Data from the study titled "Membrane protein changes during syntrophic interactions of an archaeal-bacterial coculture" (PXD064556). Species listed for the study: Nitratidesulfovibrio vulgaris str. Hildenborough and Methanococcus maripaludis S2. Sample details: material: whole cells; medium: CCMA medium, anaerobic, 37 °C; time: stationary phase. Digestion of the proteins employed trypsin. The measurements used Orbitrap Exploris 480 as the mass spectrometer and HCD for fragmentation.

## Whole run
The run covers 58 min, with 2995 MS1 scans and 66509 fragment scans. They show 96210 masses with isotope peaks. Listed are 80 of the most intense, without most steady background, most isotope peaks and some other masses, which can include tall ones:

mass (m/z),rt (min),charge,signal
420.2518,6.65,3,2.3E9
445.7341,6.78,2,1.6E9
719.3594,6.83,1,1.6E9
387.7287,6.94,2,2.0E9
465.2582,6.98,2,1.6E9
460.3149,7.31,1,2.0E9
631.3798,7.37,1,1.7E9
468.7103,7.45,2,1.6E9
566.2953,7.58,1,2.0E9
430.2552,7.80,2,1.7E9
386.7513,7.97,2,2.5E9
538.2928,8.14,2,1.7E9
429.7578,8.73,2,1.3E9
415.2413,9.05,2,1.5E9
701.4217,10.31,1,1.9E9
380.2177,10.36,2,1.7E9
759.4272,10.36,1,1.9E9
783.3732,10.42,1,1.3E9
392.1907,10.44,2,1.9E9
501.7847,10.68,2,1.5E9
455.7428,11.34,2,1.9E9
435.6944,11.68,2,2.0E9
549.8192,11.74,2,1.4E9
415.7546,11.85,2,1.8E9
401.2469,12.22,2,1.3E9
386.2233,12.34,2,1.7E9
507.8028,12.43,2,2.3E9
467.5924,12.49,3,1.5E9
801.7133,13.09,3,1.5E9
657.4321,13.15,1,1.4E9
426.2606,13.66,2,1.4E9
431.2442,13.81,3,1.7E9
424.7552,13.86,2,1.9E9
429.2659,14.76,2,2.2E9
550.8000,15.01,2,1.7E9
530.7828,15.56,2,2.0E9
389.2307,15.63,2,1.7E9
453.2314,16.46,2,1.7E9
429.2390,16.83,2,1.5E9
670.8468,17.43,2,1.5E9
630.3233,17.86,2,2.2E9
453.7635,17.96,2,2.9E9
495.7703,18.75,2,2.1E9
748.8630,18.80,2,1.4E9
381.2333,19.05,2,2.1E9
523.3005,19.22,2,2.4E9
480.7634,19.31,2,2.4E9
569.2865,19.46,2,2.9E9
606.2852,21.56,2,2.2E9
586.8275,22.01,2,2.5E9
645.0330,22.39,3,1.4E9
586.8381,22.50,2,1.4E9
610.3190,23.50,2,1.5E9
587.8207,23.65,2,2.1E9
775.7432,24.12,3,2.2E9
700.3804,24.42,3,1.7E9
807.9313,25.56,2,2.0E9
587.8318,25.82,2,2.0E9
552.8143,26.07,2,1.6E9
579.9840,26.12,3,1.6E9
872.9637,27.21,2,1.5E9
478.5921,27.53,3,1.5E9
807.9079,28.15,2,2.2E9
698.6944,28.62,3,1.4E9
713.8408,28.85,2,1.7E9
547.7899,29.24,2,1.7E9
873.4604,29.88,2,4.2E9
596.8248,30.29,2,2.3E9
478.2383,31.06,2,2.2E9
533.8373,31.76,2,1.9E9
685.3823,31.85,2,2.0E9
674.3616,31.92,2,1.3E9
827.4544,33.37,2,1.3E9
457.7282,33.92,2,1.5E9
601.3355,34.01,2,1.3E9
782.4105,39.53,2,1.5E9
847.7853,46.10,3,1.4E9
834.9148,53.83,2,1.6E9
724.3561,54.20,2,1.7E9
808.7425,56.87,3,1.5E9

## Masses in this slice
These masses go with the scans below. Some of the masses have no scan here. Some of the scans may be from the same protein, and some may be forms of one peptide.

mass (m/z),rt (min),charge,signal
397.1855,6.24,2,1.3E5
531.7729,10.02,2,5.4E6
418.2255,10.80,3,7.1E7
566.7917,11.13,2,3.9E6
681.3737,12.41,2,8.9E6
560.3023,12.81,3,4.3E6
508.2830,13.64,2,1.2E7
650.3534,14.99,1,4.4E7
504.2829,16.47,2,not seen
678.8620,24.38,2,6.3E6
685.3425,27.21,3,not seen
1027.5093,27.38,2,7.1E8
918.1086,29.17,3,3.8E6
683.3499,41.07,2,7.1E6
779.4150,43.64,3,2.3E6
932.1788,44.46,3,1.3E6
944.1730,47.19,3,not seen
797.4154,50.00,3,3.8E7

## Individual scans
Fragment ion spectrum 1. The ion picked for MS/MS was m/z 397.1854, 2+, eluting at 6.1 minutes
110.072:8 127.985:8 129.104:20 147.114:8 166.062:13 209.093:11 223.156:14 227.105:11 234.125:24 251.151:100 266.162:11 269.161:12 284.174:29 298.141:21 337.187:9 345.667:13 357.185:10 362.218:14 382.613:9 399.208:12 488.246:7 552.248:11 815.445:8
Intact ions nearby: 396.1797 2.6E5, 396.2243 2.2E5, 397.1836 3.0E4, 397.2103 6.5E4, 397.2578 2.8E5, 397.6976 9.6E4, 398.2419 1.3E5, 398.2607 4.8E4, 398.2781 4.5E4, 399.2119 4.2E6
Peak assignments: none made
First choice: unidentified

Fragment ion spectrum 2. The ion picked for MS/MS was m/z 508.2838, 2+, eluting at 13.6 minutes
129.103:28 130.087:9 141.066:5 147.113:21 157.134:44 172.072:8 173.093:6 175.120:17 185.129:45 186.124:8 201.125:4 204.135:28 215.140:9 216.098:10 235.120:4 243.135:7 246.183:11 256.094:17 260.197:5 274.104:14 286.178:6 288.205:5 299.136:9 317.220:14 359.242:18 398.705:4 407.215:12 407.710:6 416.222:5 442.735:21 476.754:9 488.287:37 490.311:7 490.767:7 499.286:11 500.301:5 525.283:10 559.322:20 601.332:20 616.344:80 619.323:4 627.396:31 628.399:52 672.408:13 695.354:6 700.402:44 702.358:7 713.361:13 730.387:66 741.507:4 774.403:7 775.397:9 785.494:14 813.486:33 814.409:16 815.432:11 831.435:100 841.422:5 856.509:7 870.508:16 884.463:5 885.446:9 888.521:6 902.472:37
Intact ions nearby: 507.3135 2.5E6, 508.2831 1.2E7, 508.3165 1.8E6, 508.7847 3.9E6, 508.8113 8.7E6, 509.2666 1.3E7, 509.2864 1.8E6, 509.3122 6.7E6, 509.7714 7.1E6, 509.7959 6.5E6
Peak assignments: a2 at 157.13 | NG internal at 172.07 | AT internal at 173.09 | y1 at 175.12 | b2 at 185.13 | TN internal at 216.10 | b3 at 286.18 | y2 at 288.21 | y3 at 359.24 | y8-H2O^2+ at 407.22 | y8-NH3^2+ at 407.71 | y8^2+ at 416.22 | y9-H2O^2+ at 442.74 | y4 at 488.29 | y5 at 559.32 | y6 at 616.34 | y7-NH3 at 713.36 | y7 at 730.39 | y8-NH3 at 814.41 | y8 at 831.44 | y9-H2O at 884.46 | y9-NH3 at 885.45 | y9 at 902.47
First choice: LATNGAEALR
Assignment confidence: 99%
From: Response regulator/sensory box/HDIG domain protein (DVU_2933, Q727C2, Nitratidesulfovibrio vulgaris)

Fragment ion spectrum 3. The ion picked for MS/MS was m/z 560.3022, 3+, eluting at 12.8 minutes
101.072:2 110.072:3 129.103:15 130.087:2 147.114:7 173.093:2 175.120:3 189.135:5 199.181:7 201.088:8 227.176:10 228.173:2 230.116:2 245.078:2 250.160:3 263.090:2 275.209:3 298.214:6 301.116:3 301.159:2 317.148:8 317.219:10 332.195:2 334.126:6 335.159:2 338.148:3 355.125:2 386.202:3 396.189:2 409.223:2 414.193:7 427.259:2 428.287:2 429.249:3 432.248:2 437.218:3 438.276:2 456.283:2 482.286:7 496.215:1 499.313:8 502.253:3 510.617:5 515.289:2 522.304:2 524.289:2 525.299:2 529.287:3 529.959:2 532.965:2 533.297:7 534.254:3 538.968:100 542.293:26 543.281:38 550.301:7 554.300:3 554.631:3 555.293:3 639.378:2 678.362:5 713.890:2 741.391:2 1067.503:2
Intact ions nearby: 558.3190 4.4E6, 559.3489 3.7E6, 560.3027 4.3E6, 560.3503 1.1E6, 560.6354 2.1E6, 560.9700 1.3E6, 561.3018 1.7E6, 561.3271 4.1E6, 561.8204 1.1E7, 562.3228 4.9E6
Peak assignments: none made
First choice: no confident match

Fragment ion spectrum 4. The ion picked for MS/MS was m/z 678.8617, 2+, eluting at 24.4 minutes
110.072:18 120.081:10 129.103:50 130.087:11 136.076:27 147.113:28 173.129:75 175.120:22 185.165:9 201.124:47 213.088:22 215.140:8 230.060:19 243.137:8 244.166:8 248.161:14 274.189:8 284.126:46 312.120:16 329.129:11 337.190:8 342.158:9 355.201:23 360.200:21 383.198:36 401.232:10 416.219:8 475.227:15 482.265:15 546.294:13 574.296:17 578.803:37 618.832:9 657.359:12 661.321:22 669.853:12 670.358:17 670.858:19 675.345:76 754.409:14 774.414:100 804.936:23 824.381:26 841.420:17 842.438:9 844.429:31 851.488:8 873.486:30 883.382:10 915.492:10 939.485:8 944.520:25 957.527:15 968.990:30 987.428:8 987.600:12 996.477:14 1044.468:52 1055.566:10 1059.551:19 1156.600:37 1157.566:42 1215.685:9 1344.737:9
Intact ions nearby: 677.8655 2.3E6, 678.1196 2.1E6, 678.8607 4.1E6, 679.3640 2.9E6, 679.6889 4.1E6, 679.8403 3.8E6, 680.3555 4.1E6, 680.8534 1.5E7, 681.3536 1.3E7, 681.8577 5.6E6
Peak assignments: a2 at 173.13 | y1 at 175.12 | b2 at 201.12 | PDA internal at 284.13 | y4 at 360.20 | y5 at 475.23 | PDAVV internal at 482.27 | y6 at 574.30 | y12^2+ at 578.80 | precursor-H2O^2+ at 669.85 | precursor-H2O^2+ isotope at 670.36 | precursor-H2O^2+ 2nd isotope at 670.86 | y7 at 675.35 | y8 at 774.41 | y9 at 873.49 | y10 at 944.52 | y11 at 1059.55 | y12 at 1156.60
First choice: SIPDAVVTVDGAGR
Assignment confidence: 99%
From: Response regulator/sensory box/HDIG domain protein (DVU_2933, Q727C2, Nitratidesulfovibrio vulgaris)

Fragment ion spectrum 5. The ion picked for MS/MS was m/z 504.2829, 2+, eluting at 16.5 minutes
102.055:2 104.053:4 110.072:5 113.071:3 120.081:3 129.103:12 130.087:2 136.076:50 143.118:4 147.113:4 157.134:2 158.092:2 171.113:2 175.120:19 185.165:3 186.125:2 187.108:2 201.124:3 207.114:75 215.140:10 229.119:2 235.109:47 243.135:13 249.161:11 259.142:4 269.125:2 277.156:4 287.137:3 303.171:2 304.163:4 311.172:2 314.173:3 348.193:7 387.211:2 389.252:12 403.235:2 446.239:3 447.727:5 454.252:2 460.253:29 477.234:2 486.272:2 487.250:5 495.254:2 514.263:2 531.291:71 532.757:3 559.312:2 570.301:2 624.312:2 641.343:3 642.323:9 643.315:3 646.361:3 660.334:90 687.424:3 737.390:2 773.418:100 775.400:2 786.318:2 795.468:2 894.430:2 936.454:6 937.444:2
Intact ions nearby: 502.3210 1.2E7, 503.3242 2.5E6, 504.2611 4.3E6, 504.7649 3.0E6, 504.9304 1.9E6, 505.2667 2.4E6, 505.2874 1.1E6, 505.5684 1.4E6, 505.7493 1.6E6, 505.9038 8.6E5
Peak assignments: none made
First choice: no peptide assigned
Some peaks fit a peptide that may have been co-isolated: AYLEAGVER, charge 2, m/z 504.26; its peaks: y1 at 175.12 | b2 at 235.11 | y2 at 304.16 | b3 at 348.19 | y4 at 460.25 | b4 at 477.23 | y5 at 531.29 | y6 at 660.33 | y7 at 773.42

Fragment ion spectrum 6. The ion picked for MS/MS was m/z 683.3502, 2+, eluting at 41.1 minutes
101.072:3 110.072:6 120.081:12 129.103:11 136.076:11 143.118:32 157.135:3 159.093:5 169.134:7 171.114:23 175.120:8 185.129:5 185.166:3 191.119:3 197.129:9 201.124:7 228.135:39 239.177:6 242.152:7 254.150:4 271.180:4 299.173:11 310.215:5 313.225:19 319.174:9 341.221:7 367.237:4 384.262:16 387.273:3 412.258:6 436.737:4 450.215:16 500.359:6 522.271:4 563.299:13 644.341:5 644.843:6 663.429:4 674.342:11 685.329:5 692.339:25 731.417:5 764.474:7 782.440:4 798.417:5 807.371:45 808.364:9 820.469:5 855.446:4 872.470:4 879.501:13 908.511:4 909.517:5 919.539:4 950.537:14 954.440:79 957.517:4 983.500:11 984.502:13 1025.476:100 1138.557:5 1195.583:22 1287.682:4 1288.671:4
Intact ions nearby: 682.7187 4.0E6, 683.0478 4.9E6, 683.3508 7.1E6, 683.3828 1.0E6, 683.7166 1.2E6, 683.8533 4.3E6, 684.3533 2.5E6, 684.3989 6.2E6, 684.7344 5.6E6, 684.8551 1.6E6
Peak assignments: immonium F at 120.08 | a2 at 143.12 | LA-CO internal at 157.14 | b2 at 171.11 | y1 at 175.12 | LA internal at 185.13 | b3 at 228.14 | GLA internal at 242.15 | a4 at 313.23 | y3 at 319.17 | b4 at 341.22 | a5 at 384.26 | b5 at 412.26 | y4 at 450.22 | y5 at 563.30 | y6 at 692.34 | y7 at 807.37 | y8 at 954.44 | y9 at 1025.48 | y10 at 1138.56 | y11 at 1195.58
First choice: GLGLAFDEIMSGR
Assignment confidence: 99%
From: Response regulator/sensory box/HDIG domain protein (DVU_2933, Q727C2, Nitratidesulfovibrio vulgaris)
Another precursor seems to contribute: VGDHLYLGQIADTYLVLR, charge 3, m/z 682.71; its peaks: y3 at 387.27 | y4 at 500.36 | b5 at 522.27 | b6 at 685.33 | y6 at 764.47 | b7 at 798.42 | b8 at 855.45 | y7 at 879.50 | y8 at 950.54 | b9 at 983.50

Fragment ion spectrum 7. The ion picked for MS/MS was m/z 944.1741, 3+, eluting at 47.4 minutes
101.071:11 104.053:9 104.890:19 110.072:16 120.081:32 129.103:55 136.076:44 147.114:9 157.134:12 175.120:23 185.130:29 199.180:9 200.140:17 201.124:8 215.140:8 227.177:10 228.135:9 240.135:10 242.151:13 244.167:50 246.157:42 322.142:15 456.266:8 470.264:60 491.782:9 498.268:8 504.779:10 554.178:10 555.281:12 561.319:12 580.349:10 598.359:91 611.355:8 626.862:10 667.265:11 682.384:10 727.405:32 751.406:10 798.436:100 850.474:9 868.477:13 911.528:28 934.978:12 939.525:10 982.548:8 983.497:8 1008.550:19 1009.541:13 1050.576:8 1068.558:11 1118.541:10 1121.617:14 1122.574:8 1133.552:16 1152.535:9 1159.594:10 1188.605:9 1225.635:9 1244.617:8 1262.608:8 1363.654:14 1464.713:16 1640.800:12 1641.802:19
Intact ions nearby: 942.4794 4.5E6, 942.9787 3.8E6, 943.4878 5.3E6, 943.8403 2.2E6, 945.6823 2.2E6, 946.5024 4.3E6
Peak assignments: none made
First choice: unidentified

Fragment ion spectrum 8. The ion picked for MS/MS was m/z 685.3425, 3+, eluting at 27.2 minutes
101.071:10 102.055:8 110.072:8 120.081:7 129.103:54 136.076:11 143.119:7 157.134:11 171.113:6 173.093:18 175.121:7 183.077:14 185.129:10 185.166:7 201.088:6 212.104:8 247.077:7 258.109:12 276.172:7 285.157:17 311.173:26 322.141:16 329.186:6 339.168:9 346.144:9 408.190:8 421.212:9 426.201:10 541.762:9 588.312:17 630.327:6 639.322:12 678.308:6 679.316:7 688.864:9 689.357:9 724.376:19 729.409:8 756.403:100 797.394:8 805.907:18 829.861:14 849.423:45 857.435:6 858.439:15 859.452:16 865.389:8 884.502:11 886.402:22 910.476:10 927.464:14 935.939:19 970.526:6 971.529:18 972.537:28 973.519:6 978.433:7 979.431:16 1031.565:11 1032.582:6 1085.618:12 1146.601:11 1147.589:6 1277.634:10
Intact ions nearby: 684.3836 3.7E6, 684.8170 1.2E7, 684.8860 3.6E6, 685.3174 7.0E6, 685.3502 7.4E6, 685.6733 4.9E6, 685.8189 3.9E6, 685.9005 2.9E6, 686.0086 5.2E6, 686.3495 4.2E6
Peak assignments: a1 at 102.06 | immonium F at 120.08 | immonium Y at 136.08 | AV-CO internal at 143.12 | AV internal at 171.11 | a2 at 173.09 | y1 at 175.12 | b2-H2O at 183.08 | b2 at 201.09 | MD internal at 247.08 | b3 at 258.11 | FK internal at 276.17 | SYA internal at 322.14 | b4-H2O at 339.17 | VMD internal at 346.14 | VSYA internal at 421.21 | b5-H2O at 426.20 | y6 at 588.31 | y12^2+ at 639.32 | b7 at 678.31 | y13^2+ at 688.86 | y14^2+ at 724.38 | y8 at 756.40 | y15-NH3^2+ at 797.39 | y15^2+ at 805.91 | y16^2+ at 849.42 | y9 at 884.50 | y18^2+ at 927.46 | y10 at 1031.57 | y11 at 1146.60 | y12 at 1277.63
First choice: EAGVSYAVMDFKPAPASSAR
Assignment confidence: 99%
From: Cytidine/deoxycytidylate deaminase family protein (DVU_1202, Q72CT1, Nitratidesulfovibrio vulgaris)

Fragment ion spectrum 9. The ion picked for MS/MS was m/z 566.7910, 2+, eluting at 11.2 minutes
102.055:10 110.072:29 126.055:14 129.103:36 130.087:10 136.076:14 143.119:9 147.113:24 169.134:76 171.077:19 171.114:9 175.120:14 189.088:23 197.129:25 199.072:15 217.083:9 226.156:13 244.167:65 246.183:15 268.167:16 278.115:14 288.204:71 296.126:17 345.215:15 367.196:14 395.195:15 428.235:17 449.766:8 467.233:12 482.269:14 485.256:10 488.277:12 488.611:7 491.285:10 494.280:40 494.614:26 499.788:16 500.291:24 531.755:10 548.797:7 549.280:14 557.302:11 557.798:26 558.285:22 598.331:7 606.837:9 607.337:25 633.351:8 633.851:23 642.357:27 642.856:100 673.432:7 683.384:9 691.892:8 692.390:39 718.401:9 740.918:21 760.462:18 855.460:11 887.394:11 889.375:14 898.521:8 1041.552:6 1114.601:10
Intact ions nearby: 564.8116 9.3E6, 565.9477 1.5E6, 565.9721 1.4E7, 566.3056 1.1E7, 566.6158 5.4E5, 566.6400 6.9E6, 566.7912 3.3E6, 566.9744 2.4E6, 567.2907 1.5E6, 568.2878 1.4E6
Peak assignments: immonium E at 102.06 | immonium H at 110.07 | y1-H2O at 129.10 | y1-NH3 at 130.09 | immonium Y at 136.08 | y1 at 147.11 | y2 at 246.18 | b2 at 278.12 | y7^2+ at 428.24 | y8^2+ at 485.26 | y6 at 718.40 | y7 at 855.46 | b7 at 887.39
First choice: YNHETLEVK
Assignment confidence: 90%
From: UvrABC system protein A (uvrA, Q6LZA0, Methanococcus maripaludis)

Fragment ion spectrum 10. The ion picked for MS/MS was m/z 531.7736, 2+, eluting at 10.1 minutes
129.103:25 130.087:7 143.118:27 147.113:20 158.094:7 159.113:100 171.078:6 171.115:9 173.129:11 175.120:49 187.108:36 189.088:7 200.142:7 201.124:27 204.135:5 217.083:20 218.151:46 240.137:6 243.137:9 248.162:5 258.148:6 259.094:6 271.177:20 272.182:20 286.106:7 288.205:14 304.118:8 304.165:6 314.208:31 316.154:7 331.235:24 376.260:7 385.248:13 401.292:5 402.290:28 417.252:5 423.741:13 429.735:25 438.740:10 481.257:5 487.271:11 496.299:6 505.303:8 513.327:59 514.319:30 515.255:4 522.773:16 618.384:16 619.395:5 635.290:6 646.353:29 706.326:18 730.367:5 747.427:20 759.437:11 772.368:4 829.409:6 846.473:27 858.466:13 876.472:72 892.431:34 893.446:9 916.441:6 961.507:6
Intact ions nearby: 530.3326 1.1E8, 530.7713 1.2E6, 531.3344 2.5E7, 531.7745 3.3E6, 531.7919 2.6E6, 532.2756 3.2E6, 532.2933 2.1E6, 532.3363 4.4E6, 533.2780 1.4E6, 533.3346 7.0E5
Peak assignments: y1-H2O at 129.10 | y1-NH3 at 130.09 | y1 at 147.11 | a2 at 189.09 | b2 at 217.08 | b3-H2O at 286.11 | b3 at 304.12 | y3-NH3 at 385.25 | y3 at 402.29 | y7^2+ at 423.74 | y8^2+ at 481.26 | y4-H2O at 513.33 | precursor-H2O^2+ at 522.77 | y5 at 646.35 | y6 at 759.44 | y7 at 846.47 | b8 at 916.44 | y8 at 961.51
First choice: TDSLDEVRK
Assignment confidence: 90%
From: Trk system potassium uptake protein A (trkA, Q6LWV5, Methanococcus maripaludis)
Another precursor seems to contribute: SVEELEKTK, charge 2, m/z 531.79; its peaks: b2 at 187.11 | y2 at 248.16 | b3 at 316.15 | y3 at 376.26 | y4 at 505.30 | y5 at 618.38 | y6 at 747.43 | y7 at 876.47

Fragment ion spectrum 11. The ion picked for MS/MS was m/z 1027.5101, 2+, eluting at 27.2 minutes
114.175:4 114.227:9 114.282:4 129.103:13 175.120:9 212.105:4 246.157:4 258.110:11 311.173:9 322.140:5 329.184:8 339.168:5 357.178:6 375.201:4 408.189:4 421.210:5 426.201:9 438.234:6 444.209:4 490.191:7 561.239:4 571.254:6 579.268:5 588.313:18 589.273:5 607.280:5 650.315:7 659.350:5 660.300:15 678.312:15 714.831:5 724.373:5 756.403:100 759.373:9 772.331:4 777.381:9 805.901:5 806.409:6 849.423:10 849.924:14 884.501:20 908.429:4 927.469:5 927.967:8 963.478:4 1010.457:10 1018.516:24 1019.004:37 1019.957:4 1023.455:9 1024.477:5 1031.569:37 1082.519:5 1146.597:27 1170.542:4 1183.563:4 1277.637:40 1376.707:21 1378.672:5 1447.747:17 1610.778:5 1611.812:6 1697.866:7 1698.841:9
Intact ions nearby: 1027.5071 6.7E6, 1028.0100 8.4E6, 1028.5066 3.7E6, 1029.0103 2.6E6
The same neutral mass as scan 8, in a different charge state and at about the same time. Recurring here: scan 8's y9, y10, y11, y12, y14^2+, y15^2+, y16^2+ and y18^2+.
Peak assignments: y1 at 175.12 | y2 at 246.16 | b3 at 258.11 | SYA internal at 322.14 | a4 at 329.18 | b4-H2O at 339.17 | b4 at 357.18 | VSYA internal at 421.21 | b5-H2O at 426.20 | b5 at 444.21 | y6 at 588.31 | b6 at 607.28 | a7 at 650.32 | y7 at 659.35 | b7-H2O at 660.30 | b7 at 678.31 | y14^2+ at 724.37 | y8 at 756.40 | b8-H2O at 759.37 | b8 at 777.38 | y15^2+ at 805.90 | y15^2+ isotope at 806.41 | y16^2+ at 849.42 | y16^2+ isotope at 849.92 | y9 at 884.50 | b9 at 908.43 | y18^2+ at 927.47 | y18^2+ isotope at 927.97 | precursor-NH3^2+ at 1019.00 | b10 at 1023.46 | y10 at 1031.57 | y11 at 1146.60 | y12 at 1277.64 | y13 at 1376.71 | y14 at 1447.75
First choice: EAGVSYAVMDFKPAPASSAR
Assignment confidence: 99%
From: Cytidine/deoxycytidylate deaminase family protein (DVU_1202, Q72CT1, Nitratidesulfovibrio vulgaris)

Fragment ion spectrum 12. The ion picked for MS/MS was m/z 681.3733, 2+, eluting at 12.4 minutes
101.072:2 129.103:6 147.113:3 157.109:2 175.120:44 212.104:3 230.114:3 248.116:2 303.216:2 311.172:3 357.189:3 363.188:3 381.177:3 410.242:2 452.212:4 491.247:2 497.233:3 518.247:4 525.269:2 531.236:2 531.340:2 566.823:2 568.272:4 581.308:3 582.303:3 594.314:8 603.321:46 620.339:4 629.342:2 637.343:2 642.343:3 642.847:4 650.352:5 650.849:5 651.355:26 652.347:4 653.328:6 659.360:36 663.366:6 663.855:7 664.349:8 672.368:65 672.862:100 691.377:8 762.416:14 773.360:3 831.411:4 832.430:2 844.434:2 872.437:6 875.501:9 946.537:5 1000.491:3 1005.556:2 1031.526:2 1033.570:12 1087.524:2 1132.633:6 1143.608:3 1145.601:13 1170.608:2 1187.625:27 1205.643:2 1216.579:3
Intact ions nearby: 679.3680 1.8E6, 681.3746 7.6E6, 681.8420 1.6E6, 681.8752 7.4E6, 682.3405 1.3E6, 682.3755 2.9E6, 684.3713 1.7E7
Peak assignments: a1 at 101.07 | y1-H2O at 157.11 | y1 at 175.12 | b2-H2O at 212.10 | b2 at 230.11 | y2 at 303.22 | b3-H2O at 311.17 | y11^2+ at 566.82 | b12^2+ at 594.31 | y5 at 620.34 | precursor-H2O^2+ at 672.37 | precursor-NH3^2+ at 672.86 | y6 at 691.38 | y7 at 762.42 | y8 at 875.50 | y9 at 946.54 | y10 at 1033.57 | y11 at 1132.63 | b12-NH3 at 1170.61 | b12 at 1187.63
First choice: QTVSALAATSEKR
Assignment confidence: 99%
From: Response regulator/sensory box/HDIG domain protein (DVU_2933, Q727C2, Nitratidesulfovibrio vulgaris)
Another precursor seems to contribute: RMQDELVQSEK, charge 2, m/z 681.84; its peaks: y1 at 147.11 | y3 at 363.19 | y4 at 491.25 | b4 at 531.24 | b6 at 773.36 | b7 at 872.44 | b8 at 1000.49 | b9 at 1087.52

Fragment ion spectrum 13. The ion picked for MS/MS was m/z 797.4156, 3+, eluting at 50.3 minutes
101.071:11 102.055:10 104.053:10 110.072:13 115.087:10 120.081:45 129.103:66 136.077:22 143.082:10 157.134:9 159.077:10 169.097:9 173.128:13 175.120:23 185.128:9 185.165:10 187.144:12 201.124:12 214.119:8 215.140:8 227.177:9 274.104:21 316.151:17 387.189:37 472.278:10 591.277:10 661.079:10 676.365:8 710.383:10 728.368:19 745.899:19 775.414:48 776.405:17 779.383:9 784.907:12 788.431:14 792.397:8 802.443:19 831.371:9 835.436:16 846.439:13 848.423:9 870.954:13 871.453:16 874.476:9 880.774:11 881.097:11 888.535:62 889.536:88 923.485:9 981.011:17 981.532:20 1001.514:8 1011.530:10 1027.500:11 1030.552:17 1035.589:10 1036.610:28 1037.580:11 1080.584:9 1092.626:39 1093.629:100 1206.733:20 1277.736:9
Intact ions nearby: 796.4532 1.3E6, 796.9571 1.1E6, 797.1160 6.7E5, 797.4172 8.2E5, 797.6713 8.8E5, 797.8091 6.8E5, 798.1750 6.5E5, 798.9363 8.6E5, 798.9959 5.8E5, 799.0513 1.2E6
Peak assignments: none made
First choice: none found

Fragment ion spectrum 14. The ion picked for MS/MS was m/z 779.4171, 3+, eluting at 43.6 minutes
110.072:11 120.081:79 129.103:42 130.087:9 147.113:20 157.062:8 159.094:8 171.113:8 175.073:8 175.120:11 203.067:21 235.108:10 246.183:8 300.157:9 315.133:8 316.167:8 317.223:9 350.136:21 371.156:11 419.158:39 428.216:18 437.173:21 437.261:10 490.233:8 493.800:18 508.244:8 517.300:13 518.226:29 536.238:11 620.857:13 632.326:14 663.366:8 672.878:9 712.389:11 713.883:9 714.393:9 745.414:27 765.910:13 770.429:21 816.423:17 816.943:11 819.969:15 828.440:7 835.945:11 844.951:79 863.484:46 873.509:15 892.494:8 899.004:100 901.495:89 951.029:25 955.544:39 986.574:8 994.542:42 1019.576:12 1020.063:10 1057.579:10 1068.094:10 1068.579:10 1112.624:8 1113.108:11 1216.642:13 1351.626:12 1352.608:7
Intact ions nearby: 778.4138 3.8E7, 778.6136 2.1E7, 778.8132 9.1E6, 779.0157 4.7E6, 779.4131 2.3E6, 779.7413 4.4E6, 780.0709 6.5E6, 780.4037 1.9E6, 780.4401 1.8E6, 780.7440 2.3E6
Peak assignments: none made
First choice: unidentified
Some peaks fit a peptide that may have been co-isolated: SDFSVIGTWKDDIKIDAEAVK, charge 3, m/z 779.74; its peaks: y1 at 147.11 | b2 at 203.07 | y2 at 246.18 | b3 at 350.14 | y5 at 517.30 | b5 at 536.24 | y6 at 632.33 | y7 at 745.41 | y8 at 873.51 | y11 at 1216.64

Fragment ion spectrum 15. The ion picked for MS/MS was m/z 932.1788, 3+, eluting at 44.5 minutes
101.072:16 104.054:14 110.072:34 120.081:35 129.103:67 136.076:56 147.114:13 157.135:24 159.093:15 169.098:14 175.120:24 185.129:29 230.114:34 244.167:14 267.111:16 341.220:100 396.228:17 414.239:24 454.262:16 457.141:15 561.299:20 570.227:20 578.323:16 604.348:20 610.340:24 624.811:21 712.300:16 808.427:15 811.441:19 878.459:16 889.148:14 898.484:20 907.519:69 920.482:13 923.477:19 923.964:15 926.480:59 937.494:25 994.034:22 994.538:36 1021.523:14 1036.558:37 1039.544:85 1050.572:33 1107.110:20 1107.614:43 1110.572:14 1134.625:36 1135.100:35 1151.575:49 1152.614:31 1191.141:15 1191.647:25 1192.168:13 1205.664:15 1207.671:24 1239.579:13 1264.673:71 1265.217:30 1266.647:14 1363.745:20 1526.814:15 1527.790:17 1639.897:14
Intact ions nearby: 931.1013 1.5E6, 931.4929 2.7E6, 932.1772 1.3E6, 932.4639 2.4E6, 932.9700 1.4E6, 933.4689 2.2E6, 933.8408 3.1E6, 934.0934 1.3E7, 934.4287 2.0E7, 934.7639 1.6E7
Peak assignments: immonium Q at 101.07 | immonium H at 110.07 | immonium Y at 136.08 | a2 at 157.14 | y1 at 175.12 | b2 at 185.13 | b4-H2O at 396.23 | b4 at 414.24 | y8^2+ at 454.26 | y5 at 610.34 | y14-H2O^2+ at 811.44 | b9 at 898.48 | y8 at 907.52 | y9 at 1036.56 | b11-NH3 at 1039.54 | y21^2+ at 1134.63 | y10 at 1151.58 | y22^2+ at 1191.14 | y22^2+ isotope at 1191.65 | y11 at 1264.67 | y12 at 1363.75 | y13 at 1526.81 | y14 at 1639.90
First choice: LATQIGSNLTGVLYVLDEPSIGLHQR
Assignment confidence: 90%
From: UvrABC system protein A (uvrA, Q6LZA0, Methanococcus maripaludis)

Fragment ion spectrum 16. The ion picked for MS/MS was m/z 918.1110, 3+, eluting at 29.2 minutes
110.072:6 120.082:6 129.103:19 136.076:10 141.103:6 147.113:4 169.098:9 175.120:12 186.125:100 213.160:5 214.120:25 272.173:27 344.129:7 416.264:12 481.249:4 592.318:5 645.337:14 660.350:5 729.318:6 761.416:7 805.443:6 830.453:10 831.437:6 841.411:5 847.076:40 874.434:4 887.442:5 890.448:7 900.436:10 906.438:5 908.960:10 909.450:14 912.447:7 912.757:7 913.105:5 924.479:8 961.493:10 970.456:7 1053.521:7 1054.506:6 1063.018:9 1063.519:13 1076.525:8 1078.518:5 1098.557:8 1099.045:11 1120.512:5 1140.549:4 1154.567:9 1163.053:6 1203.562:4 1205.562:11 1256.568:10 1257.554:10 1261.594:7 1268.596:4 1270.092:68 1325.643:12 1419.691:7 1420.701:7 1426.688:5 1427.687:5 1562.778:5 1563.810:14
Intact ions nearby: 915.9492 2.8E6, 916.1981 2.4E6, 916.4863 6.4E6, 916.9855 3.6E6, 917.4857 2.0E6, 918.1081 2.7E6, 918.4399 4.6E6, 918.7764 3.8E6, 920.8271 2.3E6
Peak assignments: none made
First choice: no peptide assigned

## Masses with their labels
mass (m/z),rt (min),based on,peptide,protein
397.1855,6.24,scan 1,unassigned,-
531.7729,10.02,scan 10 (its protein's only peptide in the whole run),TDSLDEVRK,trkA (rests on one peptide)
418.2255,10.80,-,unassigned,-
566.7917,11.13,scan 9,YNHETLEVK,uvrA
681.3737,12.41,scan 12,QTVSALAATSEKR,Response regulator/sensory box/HDIG domain protein (Q727C2)
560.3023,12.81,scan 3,unassigned,-
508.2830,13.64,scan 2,LATNGAEALR,Response regulator/sensory box/HDIG domain protein (Q727C2)
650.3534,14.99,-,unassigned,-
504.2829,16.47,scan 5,unassigned,-
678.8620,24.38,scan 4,SIPDAVVTVDGAGR,Response regulator/sensory box/HDIG domain protein (Q727C2)
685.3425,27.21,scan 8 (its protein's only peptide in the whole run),EAGVSYAVMDFKPAPASSAR,Cytidine/deoxycytidylate deaminase family protein (Q72CT1) (rests on one peptide)
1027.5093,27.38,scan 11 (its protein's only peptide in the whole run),EAGVSYAVMDFKPAPASSAR,Cytidine/deoxycytidylate deaminase family protein (Q72CT1) (rests on one peptide)
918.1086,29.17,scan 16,unassigned,-
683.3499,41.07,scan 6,GLGLAFDEIMSGR,Response regulator/sensory box/HDIG domain protein (Q727C2)
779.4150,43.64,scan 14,unassigned,-
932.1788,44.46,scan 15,LATQIGSNLTGVLYVLDEPSIGLHQR,uvrA
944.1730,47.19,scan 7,unassigned,-
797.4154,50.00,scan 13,unassigned,-

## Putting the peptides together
- Scans 2, 4, 6 and 12: 4 peptides of Response regulator/sensory box/HDIG domain protein (DVU_2933, Q727C2, Nitratidesulfovibrio vulgaris). These scans cover residues 32-41, 141-154, 270-282 and 419-431 of its 458 residues.
- Scans 9 and 15: 2 peptides of UvrABC system protein A (uvrA, Q6LZA0, Methanococcus maripaludis). These scans cover residues 496-521 and 779-787 of its 951 residues.